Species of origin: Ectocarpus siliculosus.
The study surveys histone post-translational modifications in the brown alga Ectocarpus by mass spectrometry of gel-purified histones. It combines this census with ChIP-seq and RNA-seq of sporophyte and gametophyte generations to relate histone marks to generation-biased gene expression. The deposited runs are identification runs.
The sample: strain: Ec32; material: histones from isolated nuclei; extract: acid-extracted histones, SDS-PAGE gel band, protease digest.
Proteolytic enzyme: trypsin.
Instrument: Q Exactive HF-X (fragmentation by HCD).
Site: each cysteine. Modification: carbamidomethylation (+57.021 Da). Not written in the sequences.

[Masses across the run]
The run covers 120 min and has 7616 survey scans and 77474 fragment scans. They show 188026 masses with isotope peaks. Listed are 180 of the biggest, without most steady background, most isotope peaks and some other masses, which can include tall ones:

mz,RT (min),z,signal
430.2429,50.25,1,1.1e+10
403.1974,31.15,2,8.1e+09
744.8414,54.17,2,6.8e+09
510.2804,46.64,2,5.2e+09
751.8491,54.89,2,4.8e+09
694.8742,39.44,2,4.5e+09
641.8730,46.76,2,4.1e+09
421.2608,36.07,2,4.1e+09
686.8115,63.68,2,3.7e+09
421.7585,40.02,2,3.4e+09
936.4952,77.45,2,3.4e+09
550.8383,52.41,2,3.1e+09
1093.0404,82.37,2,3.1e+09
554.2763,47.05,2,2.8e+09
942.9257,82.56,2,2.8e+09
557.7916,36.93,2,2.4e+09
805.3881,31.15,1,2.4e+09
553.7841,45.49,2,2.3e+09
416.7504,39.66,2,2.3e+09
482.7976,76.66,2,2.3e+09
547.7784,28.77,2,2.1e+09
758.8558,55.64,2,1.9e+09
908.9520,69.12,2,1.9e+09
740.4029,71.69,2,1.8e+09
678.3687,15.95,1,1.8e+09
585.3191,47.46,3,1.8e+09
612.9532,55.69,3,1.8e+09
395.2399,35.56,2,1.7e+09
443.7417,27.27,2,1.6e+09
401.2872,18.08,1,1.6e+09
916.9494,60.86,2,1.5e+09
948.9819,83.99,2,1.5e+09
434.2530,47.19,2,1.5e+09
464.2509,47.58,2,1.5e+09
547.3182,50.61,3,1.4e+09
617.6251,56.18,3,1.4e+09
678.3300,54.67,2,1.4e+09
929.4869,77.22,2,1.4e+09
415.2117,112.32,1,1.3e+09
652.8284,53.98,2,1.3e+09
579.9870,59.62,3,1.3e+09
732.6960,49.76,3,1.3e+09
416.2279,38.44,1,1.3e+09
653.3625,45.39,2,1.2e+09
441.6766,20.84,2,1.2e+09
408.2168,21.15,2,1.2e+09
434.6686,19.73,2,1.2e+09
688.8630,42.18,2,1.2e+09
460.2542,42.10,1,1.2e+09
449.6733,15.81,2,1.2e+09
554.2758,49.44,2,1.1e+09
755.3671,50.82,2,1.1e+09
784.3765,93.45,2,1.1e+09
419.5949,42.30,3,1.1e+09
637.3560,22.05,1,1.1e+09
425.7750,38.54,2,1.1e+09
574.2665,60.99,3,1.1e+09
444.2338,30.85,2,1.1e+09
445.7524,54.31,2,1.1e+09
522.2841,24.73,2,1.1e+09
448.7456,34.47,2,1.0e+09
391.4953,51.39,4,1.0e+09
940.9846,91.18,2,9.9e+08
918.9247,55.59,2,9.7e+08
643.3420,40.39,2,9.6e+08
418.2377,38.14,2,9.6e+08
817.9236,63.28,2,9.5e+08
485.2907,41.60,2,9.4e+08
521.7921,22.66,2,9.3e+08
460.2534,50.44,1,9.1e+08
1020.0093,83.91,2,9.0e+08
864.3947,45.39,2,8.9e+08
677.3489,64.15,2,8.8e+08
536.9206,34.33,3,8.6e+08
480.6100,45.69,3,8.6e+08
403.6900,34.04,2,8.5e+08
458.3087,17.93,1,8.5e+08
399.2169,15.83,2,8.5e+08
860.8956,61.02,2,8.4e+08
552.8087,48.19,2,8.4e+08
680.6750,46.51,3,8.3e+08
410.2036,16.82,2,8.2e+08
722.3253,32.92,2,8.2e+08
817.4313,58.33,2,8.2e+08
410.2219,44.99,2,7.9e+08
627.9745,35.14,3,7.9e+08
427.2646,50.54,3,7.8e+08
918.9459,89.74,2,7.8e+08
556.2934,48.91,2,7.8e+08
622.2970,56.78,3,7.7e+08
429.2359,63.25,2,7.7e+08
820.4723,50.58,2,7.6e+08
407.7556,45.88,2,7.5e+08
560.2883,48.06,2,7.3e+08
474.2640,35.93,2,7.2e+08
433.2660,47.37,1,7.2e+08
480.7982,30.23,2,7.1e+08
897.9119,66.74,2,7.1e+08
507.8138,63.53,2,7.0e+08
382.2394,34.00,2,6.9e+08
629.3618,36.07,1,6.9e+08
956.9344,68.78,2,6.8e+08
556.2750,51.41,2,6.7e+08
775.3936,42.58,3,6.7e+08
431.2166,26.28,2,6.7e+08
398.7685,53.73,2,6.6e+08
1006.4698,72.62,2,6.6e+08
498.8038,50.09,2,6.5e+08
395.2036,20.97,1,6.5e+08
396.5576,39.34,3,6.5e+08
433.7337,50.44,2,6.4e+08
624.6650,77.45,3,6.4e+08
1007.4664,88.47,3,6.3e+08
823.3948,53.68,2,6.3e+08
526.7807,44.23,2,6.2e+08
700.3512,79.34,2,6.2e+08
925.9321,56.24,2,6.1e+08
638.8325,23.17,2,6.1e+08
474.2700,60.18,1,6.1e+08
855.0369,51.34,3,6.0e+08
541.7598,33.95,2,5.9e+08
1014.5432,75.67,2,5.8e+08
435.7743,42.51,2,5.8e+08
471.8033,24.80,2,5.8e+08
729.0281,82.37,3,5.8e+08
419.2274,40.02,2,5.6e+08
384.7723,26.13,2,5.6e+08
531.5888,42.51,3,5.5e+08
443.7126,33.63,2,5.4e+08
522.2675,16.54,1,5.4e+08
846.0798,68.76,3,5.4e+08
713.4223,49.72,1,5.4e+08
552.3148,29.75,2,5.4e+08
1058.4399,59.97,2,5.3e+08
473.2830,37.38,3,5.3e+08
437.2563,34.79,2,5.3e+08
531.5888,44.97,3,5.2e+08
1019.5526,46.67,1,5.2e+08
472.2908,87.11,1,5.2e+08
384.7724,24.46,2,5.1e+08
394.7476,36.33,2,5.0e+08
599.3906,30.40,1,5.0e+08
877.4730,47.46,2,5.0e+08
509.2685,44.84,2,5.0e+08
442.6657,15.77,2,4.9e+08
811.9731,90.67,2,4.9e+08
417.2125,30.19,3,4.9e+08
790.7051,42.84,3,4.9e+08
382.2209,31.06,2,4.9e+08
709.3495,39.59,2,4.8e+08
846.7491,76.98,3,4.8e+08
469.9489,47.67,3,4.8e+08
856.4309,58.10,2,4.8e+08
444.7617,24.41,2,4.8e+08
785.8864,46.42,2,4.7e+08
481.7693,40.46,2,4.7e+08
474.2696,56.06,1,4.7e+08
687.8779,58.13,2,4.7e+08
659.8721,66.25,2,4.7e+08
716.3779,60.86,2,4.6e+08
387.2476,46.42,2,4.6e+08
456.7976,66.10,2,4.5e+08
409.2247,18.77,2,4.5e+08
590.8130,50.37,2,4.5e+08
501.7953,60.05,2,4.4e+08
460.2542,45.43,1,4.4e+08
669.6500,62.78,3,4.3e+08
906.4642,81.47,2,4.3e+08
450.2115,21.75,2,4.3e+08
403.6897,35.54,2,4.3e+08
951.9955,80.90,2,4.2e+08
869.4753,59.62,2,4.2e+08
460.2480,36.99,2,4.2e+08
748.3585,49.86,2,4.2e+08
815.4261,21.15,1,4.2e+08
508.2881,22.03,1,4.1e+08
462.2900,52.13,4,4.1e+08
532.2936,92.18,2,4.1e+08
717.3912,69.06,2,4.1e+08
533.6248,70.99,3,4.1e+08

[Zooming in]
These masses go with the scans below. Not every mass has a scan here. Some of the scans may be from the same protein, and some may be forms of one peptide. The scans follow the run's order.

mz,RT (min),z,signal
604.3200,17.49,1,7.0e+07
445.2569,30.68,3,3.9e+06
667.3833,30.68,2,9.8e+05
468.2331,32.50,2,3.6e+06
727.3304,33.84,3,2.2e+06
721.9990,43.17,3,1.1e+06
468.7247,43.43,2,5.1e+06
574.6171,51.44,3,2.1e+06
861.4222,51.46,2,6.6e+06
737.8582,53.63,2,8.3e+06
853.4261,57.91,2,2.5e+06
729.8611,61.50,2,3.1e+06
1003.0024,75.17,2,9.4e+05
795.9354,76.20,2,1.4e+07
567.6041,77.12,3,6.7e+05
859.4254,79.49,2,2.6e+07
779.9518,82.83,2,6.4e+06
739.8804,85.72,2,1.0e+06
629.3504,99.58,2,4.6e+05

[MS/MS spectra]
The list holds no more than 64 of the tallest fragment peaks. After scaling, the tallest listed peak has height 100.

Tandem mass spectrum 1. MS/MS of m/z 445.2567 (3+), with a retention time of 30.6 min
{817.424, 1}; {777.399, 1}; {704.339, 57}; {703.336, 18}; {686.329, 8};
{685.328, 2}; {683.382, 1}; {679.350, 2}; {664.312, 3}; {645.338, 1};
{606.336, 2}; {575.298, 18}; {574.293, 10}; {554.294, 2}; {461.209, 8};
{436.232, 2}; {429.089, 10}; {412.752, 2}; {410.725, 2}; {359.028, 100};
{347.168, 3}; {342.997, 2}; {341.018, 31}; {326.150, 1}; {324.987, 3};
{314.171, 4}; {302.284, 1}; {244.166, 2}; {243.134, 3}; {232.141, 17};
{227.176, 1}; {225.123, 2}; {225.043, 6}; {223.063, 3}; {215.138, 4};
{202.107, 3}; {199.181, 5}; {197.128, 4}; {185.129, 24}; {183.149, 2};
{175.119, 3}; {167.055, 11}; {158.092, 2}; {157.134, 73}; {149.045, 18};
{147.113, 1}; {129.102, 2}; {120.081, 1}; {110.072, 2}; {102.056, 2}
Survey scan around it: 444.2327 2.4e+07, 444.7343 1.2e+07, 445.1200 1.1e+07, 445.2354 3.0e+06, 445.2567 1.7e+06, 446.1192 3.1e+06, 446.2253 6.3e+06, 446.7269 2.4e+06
Assignment: ILSSLHGVSVHGK
Estimated probability: 0.90
Other candidates: n/a
From: VWFA domain-containing protein (Esi_0128_0055, D8LDZ0)
Matched peaks: immonium H 110.072, y1-18 129.102, y1 147.113, a2 199.181, b2 227.176, y8^2+ 410.725, y11^2+ 554.294, y7 683.382

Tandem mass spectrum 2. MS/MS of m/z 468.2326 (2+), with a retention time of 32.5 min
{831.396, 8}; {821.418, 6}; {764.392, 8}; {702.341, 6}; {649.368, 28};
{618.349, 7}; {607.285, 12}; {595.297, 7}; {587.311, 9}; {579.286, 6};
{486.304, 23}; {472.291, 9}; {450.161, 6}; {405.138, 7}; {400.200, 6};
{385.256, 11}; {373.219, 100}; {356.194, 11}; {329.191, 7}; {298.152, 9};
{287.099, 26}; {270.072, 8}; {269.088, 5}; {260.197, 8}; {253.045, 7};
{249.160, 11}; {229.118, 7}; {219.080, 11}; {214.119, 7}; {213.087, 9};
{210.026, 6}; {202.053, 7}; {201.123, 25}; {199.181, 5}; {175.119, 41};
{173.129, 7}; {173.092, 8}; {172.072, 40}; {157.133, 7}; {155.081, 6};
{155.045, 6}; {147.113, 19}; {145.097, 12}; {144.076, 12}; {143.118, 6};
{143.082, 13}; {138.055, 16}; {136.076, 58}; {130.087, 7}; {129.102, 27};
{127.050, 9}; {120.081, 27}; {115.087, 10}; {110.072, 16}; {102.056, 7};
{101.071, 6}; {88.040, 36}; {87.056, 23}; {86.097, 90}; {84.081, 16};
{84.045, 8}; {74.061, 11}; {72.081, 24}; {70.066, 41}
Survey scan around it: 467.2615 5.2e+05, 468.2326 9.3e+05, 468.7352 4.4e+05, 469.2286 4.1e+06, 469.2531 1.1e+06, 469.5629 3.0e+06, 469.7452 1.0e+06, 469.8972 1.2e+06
Assignment: NGDYIPTR
Estimated probability: 0.99
Other candidates: n/a
From: VWFA domain-containing protein (Esi_0128_0055, D8LDZ0)
Matched peaks: immonium P 70.066, immonium T 74.061, immonium L/I 86.097, a1 87.056, immonium D 88.040, immonium Y 136.076, a2 144.076, b2-17 155.045, b2 172.072, y1 175.119, b3-18 269.088, b3-17 270.072, b3 287.099, y3-17 356.194, y3 373.219, b4 450.161, y4 486.304, y5 649.368, y6 764.392, y7 821.418

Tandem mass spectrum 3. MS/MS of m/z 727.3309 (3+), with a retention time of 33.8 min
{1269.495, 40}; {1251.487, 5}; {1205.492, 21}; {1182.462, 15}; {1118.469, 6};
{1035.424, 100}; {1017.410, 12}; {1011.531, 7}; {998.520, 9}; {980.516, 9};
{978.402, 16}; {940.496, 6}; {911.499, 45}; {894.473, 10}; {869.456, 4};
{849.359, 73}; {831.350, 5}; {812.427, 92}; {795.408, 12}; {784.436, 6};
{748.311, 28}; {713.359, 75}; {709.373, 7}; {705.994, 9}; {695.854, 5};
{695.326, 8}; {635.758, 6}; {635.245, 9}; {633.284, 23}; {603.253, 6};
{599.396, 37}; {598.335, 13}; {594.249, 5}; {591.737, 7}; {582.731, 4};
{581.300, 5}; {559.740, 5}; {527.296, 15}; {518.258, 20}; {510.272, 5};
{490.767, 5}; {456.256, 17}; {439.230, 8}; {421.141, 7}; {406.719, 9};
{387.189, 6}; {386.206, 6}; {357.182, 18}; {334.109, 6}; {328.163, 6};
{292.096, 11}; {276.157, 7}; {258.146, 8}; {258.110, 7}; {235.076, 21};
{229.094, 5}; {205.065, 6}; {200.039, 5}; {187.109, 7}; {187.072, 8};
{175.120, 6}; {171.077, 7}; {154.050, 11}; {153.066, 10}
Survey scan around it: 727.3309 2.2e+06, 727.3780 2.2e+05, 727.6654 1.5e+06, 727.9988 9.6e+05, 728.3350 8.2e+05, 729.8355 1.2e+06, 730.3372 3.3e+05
Assignment: KNNVAADVVSM[+15.9949]GETDDNQEK
Estimated probability: 0.99
Other candidates: n/a
From: VWFA domain-containing protein (Esi_0128_0055, D8LDZ0)
Matched peaks: int. AD 187.072, int. VS 187.109, int. M[+15.9949]G 205.065, int. NN 229.094, int. SM[+15.9949] 235.076, int. QE 258.110, y2-18 258.146, y2 276.157, int. SM[+15.9949]G 292.096, int. NNV 328.163, int. M[+15.9949]GE 334.109, b3 357.182, y3-18 386.206, y3-17 387.189, b8^2+ 406.719, int. SM[+15.9949]GE 421.141, b4-17 439.230, b4 456.256, b10-18^2+ 490.767, b5-17 510.272, y4 518.258, b5 527.296, b6-17 581.300, y10-18^2+ 582.731, y10^2+ 591.737, b6 598.335, y11-64^2+ 603.253, y5 633.284, y11^2+ 635.245, b7 713.359, y6 748.311, a8 784.436, b8-17 795.408, b8 812.427, y7-18 831.350, y7 849.359, b9-17 894.473, b9 911.499, y8 978.402, b10-18 980.516, b10 998.520, y9-18 1017.410, y9 1035.424, y10-64 1118.469, y10 1182.462, y11-64 1205.492, y11-18 1251.487, y11 1269.495

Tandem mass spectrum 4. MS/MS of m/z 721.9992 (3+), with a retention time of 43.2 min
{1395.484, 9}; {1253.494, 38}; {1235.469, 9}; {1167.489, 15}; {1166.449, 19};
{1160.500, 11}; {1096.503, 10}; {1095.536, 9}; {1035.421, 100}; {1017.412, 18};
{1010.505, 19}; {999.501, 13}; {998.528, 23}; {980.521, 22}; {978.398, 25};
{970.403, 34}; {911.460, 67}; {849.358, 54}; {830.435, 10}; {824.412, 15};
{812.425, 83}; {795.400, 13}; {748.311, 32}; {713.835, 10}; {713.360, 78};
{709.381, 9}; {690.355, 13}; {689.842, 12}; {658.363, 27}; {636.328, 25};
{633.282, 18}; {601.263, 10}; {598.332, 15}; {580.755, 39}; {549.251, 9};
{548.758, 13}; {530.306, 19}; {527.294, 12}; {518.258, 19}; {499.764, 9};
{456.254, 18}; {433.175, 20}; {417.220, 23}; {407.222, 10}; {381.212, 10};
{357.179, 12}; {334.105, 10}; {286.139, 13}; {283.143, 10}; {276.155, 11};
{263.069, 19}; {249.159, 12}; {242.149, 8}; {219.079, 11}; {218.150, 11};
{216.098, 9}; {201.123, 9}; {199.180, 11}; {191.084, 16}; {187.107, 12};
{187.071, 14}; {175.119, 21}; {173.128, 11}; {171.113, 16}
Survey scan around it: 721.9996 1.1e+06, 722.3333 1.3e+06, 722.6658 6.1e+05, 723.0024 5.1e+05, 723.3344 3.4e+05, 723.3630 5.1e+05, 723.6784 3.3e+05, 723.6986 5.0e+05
Compared with scan 3, this peptide measures about 16.00 Da lighter. Shared peaks include that scan's b10, y2, y4, y5, y6, y7, y8 and y9. Moved by the same mass: that scan's y10 to 1166.449, y11 to 1253.494.
Assignment: KNNVAADVVSMGETDDNQEK
Estimated probability: 0.99
Other candidates: n/a
From: VWFA domain-containing protein (Esi_0128_0055, D8LDZ0)
Matched peaks: int. AD 187.071, int. VS 187.107, int. SM-28 191.084, int. SM 219.079, int. VAA 242.149, y2 276.155, b7^2+ 357.179, b4 456.254, b10^2+ 499.764, y4 518.258, b5 527.294, b6 598.332, y5 633.282, b7 713.360, y6 748.311, b8-17 795.400, b8 812.425, y7 849.358, y8 978.398, b10-18 980.521, b10 998.528, y9-18 1017.412, y9 1035.421, y10 1166.449, y11-18 1235.469, y11 1253.494
Looks chimeric with: VADM[+15.9949]VSDGSLAYAK/2 at m/z 721.85, with b2 171.113, y2 218.150, b3 286.139, y3 381.212, b4 433.175, y8 824.412

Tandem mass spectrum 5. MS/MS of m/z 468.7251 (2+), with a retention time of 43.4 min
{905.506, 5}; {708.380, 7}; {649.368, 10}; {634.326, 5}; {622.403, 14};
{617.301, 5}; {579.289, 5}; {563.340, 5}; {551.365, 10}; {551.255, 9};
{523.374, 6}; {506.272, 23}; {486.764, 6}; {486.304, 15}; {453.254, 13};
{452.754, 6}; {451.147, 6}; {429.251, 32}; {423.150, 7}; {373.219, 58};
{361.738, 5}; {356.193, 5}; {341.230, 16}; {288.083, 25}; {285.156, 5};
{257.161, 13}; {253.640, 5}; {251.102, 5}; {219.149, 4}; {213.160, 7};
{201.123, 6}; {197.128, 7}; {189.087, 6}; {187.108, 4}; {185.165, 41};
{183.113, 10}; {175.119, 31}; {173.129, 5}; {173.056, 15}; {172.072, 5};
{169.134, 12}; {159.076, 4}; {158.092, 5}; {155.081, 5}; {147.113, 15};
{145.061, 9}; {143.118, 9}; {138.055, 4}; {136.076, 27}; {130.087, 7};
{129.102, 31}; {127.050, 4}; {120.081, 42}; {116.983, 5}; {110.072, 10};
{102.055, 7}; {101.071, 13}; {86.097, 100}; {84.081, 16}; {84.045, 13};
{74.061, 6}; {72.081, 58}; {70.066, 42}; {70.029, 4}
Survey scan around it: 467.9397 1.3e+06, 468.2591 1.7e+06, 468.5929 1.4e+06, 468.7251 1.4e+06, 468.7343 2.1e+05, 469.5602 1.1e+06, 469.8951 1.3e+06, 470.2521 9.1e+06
Against scan 2, this peptide measures about 0.99 Da heavier. Recurring here: that scan's y1, y3, y4 and y5. Moved by the same mass: that scan's b2 to 173.056, b3 to 288.083, b4 to 451.147.
Assignment: N[+0.9840]GDYIPTR
Estimated probability: 0.98
Other candidates: n/a
From: VWFA domain-containing protein (Esi_0128_0055, D8LDZ0)
Matched peaks: immonium P 70.066, immonium T 74.061, immonium L/I 86.097, immonium Y 136.076, a2 145.061, y1-17 158.092, b2 173.056, y1 175.119, b3 288.083, y3-17 356.193, y3 373.219, a4 423.150, b4 451.147, y4 486.304, y5 649.368

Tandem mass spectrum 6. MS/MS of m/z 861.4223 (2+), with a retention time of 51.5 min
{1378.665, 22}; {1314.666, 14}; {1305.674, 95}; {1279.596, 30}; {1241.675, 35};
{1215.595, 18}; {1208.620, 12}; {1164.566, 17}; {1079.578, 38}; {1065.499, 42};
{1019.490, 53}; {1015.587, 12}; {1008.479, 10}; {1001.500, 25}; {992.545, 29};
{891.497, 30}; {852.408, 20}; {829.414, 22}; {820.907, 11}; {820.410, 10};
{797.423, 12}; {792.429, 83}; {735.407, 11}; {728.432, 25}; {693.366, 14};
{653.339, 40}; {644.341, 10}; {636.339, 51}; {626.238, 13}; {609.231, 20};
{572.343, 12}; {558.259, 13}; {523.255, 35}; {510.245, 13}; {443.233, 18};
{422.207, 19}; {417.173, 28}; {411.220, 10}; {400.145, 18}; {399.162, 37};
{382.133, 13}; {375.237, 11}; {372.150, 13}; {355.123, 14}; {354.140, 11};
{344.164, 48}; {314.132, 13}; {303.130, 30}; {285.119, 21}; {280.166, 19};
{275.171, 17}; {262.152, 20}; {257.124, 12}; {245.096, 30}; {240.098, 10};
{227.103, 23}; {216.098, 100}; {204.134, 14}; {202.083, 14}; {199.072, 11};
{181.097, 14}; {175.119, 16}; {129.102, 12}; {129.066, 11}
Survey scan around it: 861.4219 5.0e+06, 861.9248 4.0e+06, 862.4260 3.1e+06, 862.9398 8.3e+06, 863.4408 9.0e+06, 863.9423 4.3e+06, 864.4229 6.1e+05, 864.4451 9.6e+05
Assignment: TNSNPESTVGVLTM[+15.9949]AGK
Estimated probability: 0.99
Other candidates: n/a
From: VWFA domain-containing protein (Esi_0128_0055, D8LDZ0)
Matched peaks: int. AG 129.066, y1-18 129.102, b2-17 199.072, int. NS 202.083, y2 204.134, b2 216.098, int. PE 227.103, y3 275.171, b3-18 285.119, b3 303.130, int. PES 314.132, b4-18 399.162, b4-17 400.145, b4 417.173, y4 422.207, y5 523.255, y6-64 572.343, b6-17 626.238, y6 636.339, y13-18^2+ 644.341, y13^2+ 653.339, y8-64 728.432, y7 735.407, y8 792.429, y9 891.497, y10 992.545, y11 1079.578, y12 1208.620, y13-64 1241.675, y13 1305.674
Looks chimeric with: M[+15.9949]PVVDVGGSQM[+15.9949]DVISR/2 at m/z 861.41, with y1 175.119, b2 245.096, y2 262.152, b3 344.164, y3 375.237, b4 443.233, b5 558.259, y9 1008.479, y10 1065.499, y11 1164.566, y12 1279.596, y13 1378.665

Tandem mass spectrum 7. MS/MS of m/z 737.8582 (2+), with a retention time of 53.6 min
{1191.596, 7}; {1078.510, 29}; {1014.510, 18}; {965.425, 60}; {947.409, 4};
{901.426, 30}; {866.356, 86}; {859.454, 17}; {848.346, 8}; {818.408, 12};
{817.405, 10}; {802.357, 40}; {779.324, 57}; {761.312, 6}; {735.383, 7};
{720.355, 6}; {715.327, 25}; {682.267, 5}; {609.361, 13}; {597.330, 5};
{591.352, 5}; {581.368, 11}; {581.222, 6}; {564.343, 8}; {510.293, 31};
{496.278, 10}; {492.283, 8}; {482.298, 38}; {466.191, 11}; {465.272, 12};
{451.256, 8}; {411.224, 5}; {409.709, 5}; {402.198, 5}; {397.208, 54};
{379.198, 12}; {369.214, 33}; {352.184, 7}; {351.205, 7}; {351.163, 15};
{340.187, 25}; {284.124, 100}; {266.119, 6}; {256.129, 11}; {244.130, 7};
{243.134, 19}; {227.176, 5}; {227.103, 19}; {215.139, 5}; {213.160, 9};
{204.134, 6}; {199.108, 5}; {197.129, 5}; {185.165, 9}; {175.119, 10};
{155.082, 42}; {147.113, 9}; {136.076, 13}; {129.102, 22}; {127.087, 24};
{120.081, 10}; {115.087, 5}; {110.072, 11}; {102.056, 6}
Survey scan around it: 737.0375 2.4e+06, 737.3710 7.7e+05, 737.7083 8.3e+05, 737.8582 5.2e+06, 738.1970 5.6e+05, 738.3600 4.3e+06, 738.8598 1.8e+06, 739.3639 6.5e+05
Assignment: GPELLVSPTDDM[+15.9949]GK
Estimated probability: 0.99
Other candidates: n/a
From: VWFA domain-containing protein (Esi_0128_0055, D8LDZ0)
Matched peaks: immonium E 102.056, a2 127.087, y1-18 129.102, y1 147.113, b2 155.082, int. LV-28 185.165, int. PT 199.108, y2 204.134, int. LV 213.160, int. EL-28 215.139, int. PE 227.103, int. LL 227.176, int. EL 243.134, a3 256.129, b3 284.124, int. PEL 340.187, a4 369.214, b4-18 379.198, b4 397.208, y4-64 402.198, a5 482.298, b5-18 492.283, b5 510.293, y5 581.222, a6 581.368, b6-18 591.352, b6 609.361, y6 682.267, y7-64 715.327, y7-18 761.312, y7 779.324, y8-64 802.357, y8-18 848.346, y8 866.356, y9-64 901.426, y9-18 947.409, y9 965.425, y10-64 1014.510, y10 1078.510, y11 1191.596

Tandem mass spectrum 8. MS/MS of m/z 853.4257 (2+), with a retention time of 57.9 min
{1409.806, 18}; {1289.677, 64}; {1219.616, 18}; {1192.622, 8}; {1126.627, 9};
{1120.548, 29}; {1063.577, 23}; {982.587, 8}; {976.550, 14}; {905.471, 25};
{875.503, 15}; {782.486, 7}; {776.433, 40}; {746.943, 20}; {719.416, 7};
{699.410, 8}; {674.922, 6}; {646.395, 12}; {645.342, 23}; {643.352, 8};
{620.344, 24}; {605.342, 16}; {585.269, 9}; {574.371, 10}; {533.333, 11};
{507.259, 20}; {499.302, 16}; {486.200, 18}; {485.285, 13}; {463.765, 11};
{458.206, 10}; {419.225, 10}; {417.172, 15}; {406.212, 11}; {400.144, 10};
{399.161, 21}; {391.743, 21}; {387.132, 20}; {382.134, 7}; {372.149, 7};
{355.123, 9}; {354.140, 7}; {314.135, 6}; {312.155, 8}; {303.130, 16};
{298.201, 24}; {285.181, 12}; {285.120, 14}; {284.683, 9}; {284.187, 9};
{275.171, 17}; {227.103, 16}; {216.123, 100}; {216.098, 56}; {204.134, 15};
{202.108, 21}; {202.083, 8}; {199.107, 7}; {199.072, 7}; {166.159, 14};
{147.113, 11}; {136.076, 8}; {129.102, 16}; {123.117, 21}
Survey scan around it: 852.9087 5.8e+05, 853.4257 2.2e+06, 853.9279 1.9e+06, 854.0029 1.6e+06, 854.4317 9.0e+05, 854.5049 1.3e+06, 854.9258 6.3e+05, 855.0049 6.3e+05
Relative to scan 6, the neutral mass is about 15.99 Da lighter. Recurring here: scan 6's b2, b3, b4, y2 and y3. Shifted by that mass: that scan's y4 to 406.212, y5 to 507.259, y6 to 620.344, y7 to 719.416, y8 to 776.433.
Assignment: TNSNPESTVGVLTMAGK
Estimated probability: 0.99
Other candidates: n/a
From: VWFA domain-containing protein (Esi_0128_0055, D8LDZ0)
Matched peaks: y1-18 129.102, y1 147.113, b2-17 199.072, int. PE-28 199.107, int. NS 202.083, y2 204.134, b2 216.098, int. PE 227.103, y3 275.171, b3-18 285.120, b3 303.130, int. PES 314.135, b4-18 399.161, b4-17 400.144, y4 406.212, b4 417.172, y5 507.259, y6 620.344, y13^2+ 645.342, y7 719.416, y8 776.433, y9 875.503, y10 976.550, y11 1063.577, y12 1192.622, y13 1289.677

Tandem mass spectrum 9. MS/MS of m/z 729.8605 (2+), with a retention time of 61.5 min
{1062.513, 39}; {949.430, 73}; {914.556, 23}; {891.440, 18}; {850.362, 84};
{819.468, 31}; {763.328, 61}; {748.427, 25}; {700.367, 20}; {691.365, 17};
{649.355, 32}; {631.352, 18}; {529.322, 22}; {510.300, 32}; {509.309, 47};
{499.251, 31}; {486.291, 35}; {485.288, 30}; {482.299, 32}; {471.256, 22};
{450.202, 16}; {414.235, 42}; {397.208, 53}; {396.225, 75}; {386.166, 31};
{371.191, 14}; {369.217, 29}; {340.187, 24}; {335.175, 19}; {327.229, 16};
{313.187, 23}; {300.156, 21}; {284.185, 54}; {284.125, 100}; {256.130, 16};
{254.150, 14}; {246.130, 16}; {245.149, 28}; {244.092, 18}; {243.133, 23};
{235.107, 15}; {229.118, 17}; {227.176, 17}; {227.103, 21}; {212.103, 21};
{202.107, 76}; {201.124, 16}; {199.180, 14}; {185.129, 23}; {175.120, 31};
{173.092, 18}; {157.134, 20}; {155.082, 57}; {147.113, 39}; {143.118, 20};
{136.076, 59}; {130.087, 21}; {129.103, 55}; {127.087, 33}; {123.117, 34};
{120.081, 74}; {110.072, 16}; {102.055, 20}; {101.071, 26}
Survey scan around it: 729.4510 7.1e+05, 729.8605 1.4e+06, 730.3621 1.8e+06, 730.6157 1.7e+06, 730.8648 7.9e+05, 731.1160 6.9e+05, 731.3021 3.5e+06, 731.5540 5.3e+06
Against scan 7, the neutral mass is about 16.00 Da lighter. The peaks in common include scan 7's b2, b3, b4 and y1. Shifted by that mass: that scan's y7 to 763.328, y8 to 850.362, y9 to 949.430, y10 to 1062.513.
Assignment: GPELLVSPTDDMGK
Estimated probability: 0.99
Other candidates: n/a
From: VWFA domain-containing protein (Esi_0128_0055, D8LDZ0)
Matched peaks: immonium E 102.055, a2 127.087, y1-18 129.103, y1-17 130.087, y1 147.113, b2 155.082, a3 256.130, b3 284.125, y3 335.175, int. PEL 340.187, b4 397.208, y4 450.202, y7 763.328, y8 850.362, y9 949.430, y10 1062.513

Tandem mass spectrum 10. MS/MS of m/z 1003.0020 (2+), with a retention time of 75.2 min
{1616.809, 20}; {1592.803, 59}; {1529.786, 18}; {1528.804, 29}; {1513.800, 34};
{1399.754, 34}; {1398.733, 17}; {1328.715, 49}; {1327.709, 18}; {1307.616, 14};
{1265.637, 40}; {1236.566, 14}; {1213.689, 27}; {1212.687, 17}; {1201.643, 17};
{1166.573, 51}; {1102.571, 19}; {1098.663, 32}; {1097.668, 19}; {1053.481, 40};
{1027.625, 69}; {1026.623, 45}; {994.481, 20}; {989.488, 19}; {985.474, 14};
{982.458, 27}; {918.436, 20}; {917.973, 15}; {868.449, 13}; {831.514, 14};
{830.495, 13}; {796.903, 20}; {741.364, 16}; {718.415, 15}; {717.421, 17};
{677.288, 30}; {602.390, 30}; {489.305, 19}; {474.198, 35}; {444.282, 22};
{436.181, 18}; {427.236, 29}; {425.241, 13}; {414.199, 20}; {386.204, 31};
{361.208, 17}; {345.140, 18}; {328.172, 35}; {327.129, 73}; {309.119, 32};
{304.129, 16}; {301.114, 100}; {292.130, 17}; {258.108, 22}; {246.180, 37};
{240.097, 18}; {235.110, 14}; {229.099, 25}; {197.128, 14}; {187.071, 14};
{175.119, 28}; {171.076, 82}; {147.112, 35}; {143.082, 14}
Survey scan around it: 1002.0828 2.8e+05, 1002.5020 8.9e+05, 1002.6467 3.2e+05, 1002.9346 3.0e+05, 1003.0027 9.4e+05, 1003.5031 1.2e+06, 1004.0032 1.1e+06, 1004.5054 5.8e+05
Assignment: unassigned

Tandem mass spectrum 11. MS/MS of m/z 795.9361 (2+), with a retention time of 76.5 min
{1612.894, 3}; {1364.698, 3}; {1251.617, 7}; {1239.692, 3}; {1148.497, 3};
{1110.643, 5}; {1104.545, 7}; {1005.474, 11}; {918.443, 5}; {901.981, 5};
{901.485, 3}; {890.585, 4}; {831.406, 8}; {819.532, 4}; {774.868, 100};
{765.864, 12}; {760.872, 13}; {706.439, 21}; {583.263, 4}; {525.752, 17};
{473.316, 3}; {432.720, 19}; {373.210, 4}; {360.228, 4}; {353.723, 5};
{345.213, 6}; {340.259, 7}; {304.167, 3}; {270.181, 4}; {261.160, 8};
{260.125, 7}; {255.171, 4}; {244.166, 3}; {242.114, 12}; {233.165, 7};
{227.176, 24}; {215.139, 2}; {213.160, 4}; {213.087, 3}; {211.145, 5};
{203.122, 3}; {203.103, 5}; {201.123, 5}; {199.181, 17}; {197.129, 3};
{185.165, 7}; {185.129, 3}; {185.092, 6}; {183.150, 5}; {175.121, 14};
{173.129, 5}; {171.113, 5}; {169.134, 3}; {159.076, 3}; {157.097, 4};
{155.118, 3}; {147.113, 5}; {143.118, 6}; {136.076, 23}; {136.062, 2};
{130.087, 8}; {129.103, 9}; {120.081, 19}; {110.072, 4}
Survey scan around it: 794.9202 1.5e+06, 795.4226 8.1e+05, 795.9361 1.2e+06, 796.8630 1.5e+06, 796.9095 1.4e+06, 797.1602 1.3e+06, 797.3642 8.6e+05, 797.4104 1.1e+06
Assignment: IIIFVSSPIEDETK
Estimated probability: 0.99
Other candidates: n/a
From: VWFA domain-containing protein (Esi_0128_0055, D8LDZ0)
Matched peaks: immonium F 120.081, y1-18 129.103, y1-17 130.087, y1 147.113, a2 199.181, b2 227.176, b3 340.259, int. IFV 360.228, int. IIFV 473.316, y7 831.406, y8 918.443, y9 1005.474, y10 1104.545, y11 1251.617, y12 1364.698

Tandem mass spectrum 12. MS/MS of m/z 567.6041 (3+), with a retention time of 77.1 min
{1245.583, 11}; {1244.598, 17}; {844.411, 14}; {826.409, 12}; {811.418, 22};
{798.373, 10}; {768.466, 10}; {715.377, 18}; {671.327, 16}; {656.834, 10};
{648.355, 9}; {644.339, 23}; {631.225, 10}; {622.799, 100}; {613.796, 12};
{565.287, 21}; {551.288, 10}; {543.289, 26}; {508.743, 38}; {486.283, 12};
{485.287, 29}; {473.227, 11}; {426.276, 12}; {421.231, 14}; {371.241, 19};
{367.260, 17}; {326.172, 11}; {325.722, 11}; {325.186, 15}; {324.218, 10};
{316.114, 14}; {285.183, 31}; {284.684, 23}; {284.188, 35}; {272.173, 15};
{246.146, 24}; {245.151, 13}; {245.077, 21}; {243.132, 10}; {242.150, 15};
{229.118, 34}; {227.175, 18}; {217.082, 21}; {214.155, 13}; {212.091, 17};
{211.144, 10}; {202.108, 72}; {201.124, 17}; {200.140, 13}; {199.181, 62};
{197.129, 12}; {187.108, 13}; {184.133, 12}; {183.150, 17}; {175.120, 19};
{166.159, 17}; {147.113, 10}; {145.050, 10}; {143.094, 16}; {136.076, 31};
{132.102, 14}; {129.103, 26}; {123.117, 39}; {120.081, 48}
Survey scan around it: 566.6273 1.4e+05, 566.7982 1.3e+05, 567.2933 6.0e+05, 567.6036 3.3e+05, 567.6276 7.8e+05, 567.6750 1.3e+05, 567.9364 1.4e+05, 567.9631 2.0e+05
Assignment: DEAEDALLEATGDVPR
Estimated probability: 0.99
Other candidates: n/a
From: Glycosyltransferase 61 catalytic domain-containing protein (Esi_0307_0019, D7FWK4)
Matched peaks: y1 175.120, a2 217.082, b2 245.077, y2 272.173, b3 316.114, y3 371.241, y5 543.289, b6 631.225, y6 644.339, y7 715.377, y8-18 826.409, y8 844.411

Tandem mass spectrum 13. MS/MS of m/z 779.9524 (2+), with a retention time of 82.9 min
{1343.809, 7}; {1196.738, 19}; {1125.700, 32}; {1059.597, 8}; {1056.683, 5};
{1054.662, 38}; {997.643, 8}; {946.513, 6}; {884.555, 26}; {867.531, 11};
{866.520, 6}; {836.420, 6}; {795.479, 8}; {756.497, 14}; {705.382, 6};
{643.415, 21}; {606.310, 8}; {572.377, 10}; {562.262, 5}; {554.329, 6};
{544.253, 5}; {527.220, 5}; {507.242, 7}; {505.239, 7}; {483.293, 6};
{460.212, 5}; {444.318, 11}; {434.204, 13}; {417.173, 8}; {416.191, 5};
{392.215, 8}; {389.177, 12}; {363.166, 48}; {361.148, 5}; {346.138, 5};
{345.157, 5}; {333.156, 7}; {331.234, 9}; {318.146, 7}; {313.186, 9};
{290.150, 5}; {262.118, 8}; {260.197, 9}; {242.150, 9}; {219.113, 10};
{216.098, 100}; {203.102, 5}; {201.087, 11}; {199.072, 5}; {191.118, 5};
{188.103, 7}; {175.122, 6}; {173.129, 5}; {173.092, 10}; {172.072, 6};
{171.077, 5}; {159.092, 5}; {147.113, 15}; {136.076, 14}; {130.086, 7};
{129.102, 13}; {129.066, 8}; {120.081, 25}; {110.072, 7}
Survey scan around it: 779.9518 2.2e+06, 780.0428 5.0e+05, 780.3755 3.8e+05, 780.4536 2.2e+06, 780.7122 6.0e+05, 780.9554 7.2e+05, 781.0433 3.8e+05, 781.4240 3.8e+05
Assignment: TNFAAGIQIAQLALK
Estimated probability: 0.99
Other candidates: n/a
From: VWFA domain-containing protein (Esi_0128_0055, D8LDZ0)
Matched peaks: immonium F 120.081, int. AG 129.066, y1-18 129.102, y1-17 130.086, y1 147.113, a2 188.103, int. FA-28 191.118, b2-17 199.072, b2 216.098, int. FA 219.113, int. IQ 242.150, y2 260.197, int. NF 262.118, int. FAA 290.150, int. QIA 313.186, y3 331.234, int. NFA 333.156, b3-18 345.157, b3-17 346.138, b3 363.166, b4-18 416.191, b4-17 417.173, b4 434.204, y4 444.318, b5 505.239, b6-18 544.253, b6 562.262, y5 572.377, y6 643.415, y7 756.497, y8-17 867.531, y8 884.555, y9 997.643, y10 1054.662, y11 1125.700, y12 1196.738, y13 1343.809

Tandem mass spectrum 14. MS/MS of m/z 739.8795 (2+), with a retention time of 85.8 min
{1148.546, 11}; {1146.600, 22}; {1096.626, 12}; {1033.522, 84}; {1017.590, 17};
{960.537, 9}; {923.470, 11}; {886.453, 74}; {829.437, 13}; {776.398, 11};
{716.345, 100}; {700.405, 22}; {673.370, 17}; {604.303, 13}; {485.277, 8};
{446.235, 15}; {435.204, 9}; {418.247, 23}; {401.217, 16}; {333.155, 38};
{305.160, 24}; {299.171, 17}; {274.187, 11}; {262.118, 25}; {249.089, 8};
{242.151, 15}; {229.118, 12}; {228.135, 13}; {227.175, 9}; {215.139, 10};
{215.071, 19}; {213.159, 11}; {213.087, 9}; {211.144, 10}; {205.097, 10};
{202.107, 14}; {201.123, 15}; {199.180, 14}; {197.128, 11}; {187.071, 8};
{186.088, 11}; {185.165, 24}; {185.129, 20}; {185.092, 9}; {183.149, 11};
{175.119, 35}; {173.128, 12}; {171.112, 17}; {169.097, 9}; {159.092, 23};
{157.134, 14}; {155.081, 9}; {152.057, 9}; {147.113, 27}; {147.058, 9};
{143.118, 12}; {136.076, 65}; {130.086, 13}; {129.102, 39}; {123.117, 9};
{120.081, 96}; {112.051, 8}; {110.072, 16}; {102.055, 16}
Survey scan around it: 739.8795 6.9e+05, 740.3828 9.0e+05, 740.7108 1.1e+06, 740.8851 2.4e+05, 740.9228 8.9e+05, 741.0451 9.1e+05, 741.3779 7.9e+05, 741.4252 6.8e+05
Assignment: FGGALFGIPNWGSR
Estimated probability: 0.99
Other candidates: n/a
From: Uncharacterized protein (Esi_0007_0094, D8LS26)
Matched peaks: immonium F 120.081, int. GI-28 143.118, int. AL-28 157.134, immonium W 159.092, int. GI 171.112, y1 175.119, int. IP-28 183.149, int. AL 185.129, int. GGA 186.088, b2 205.097, int. IP 211.144, int. GAL 242.151, b3 262.118, int. GGAL 299.171, a4 305.160, b4 333.155, a5 418.247, b5 446.235, y6 716.345, y7 829.437, y8 886.453, y9 1033.522, y10 1146.600

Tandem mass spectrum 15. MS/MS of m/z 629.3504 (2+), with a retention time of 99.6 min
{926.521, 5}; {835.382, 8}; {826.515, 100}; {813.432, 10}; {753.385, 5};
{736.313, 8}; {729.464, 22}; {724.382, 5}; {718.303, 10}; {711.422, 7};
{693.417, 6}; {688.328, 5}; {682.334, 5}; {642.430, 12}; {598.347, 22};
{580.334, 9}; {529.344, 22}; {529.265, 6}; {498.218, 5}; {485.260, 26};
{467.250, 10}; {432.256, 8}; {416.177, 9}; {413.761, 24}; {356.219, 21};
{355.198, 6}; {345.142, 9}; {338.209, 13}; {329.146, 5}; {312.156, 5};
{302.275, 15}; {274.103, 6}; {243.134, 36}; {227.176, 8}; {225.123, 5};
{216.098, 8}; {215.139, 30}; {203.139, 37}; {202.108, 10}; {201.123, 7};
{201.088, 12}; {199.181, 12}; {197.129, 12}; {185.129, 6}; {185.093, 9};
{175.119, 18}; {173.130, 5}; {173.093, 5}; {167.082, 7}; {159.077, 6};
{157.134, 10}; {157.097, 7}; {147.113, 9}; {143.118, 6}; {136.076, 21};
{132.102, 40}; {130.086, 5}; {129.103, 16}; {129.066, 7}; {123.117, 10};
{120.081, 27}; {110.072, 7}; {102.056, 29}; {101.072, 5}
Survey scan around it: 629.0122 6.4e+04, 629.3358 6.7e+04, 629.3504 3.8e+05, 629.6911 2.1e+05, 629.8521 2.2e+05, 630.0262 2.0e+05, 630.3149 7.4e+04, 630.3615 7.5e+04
Assignment: unassigned
A peptide near this m/z would explain some peaks: EISADYGVLIPSLGIALR/3 at m/z 629.69, with y1 175.119, b2 243.134, y5 529.344, y6 642.430, y7 729.464, b7 736.313, y8 826.515, b8 835.382

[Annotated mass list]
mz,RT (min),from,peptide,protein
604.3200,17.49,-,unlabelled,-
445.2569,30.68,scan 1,ILSSLHGVSVHGK,VWFA domain-containing protein (D8LDZ0)
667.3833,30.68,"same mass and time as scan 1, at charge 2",ILSSLHGVSVHGK,VWFA domain-containing protein (D8LDZ0)
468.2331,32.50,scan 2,NGDYIPTR,VWFA domain-containing protein (D8LDZ0)
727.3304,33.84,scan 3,KNNVAADVVSM[+15.9949]GETDDNQEK,VWFA domain-containing protein (D8LDZ0)
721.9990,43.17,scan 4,KNNVAADVVSMGETDDNQEK,VWFA domain-containing protein (D8LDZ0)
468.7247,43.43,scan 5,N[+0.9840]GDYIPTR,VWFA domain-containing protein (D8LDZ0)
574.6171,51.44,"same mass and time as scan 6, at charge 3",TNSNPESTVGVLTM[+15.9949]AGK,VWFA domain-containing protein (D8LDZ0)
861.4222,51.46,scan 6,TNSNPESTVGVLTM[+15.9949]AGK,VWFA domain-containing protein (D8LDZ0)
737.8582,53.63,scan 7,GPELLVSPTDDM[+15.9949]GK,VWFA domain-containing protein (D8LDZ0)
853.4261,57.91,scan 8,TNSNPESTVGVLTMAGK,VWFA domain-containing protein (D8LDZ0)
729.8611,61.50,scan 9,GPELLVSPTDDMGK,VWFA domain-containing protein (D8LDZ0)
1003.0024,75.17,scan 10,unlabelled,-
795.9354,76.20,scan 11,IIIFVSSPIEDETK,VWFA domain-containing protein (D8LDZ0)
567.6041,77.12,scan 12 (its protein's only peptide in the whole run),DEAEDALLEATGDVPR,Glycosyltransferase 61 catalytic domain-containing protein (D7FWK4) (rests on one peptide)
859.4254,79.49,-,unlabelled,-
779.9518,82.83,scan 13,TNFAAGIQIAQLALK,VWFA domain-containing protein (D8LDZ0)
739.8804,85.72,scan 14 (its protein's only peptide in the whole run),FGGALFGIPNWGSR,Uncharacterized protein (D8LS26) (rests on one peptide)
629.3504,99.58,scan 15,unlabelled,-

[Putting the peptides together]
- Scans 1, 2, 3, 4, 5, 6, 7, 8, 9, 11 and 13: 7 peptides of VWFA domain-containing protein (Esi_0128_0055, D8LDZ0). These scans cover residues 12-19, 35-93, 104-117 and 128-147 of its 447 residues.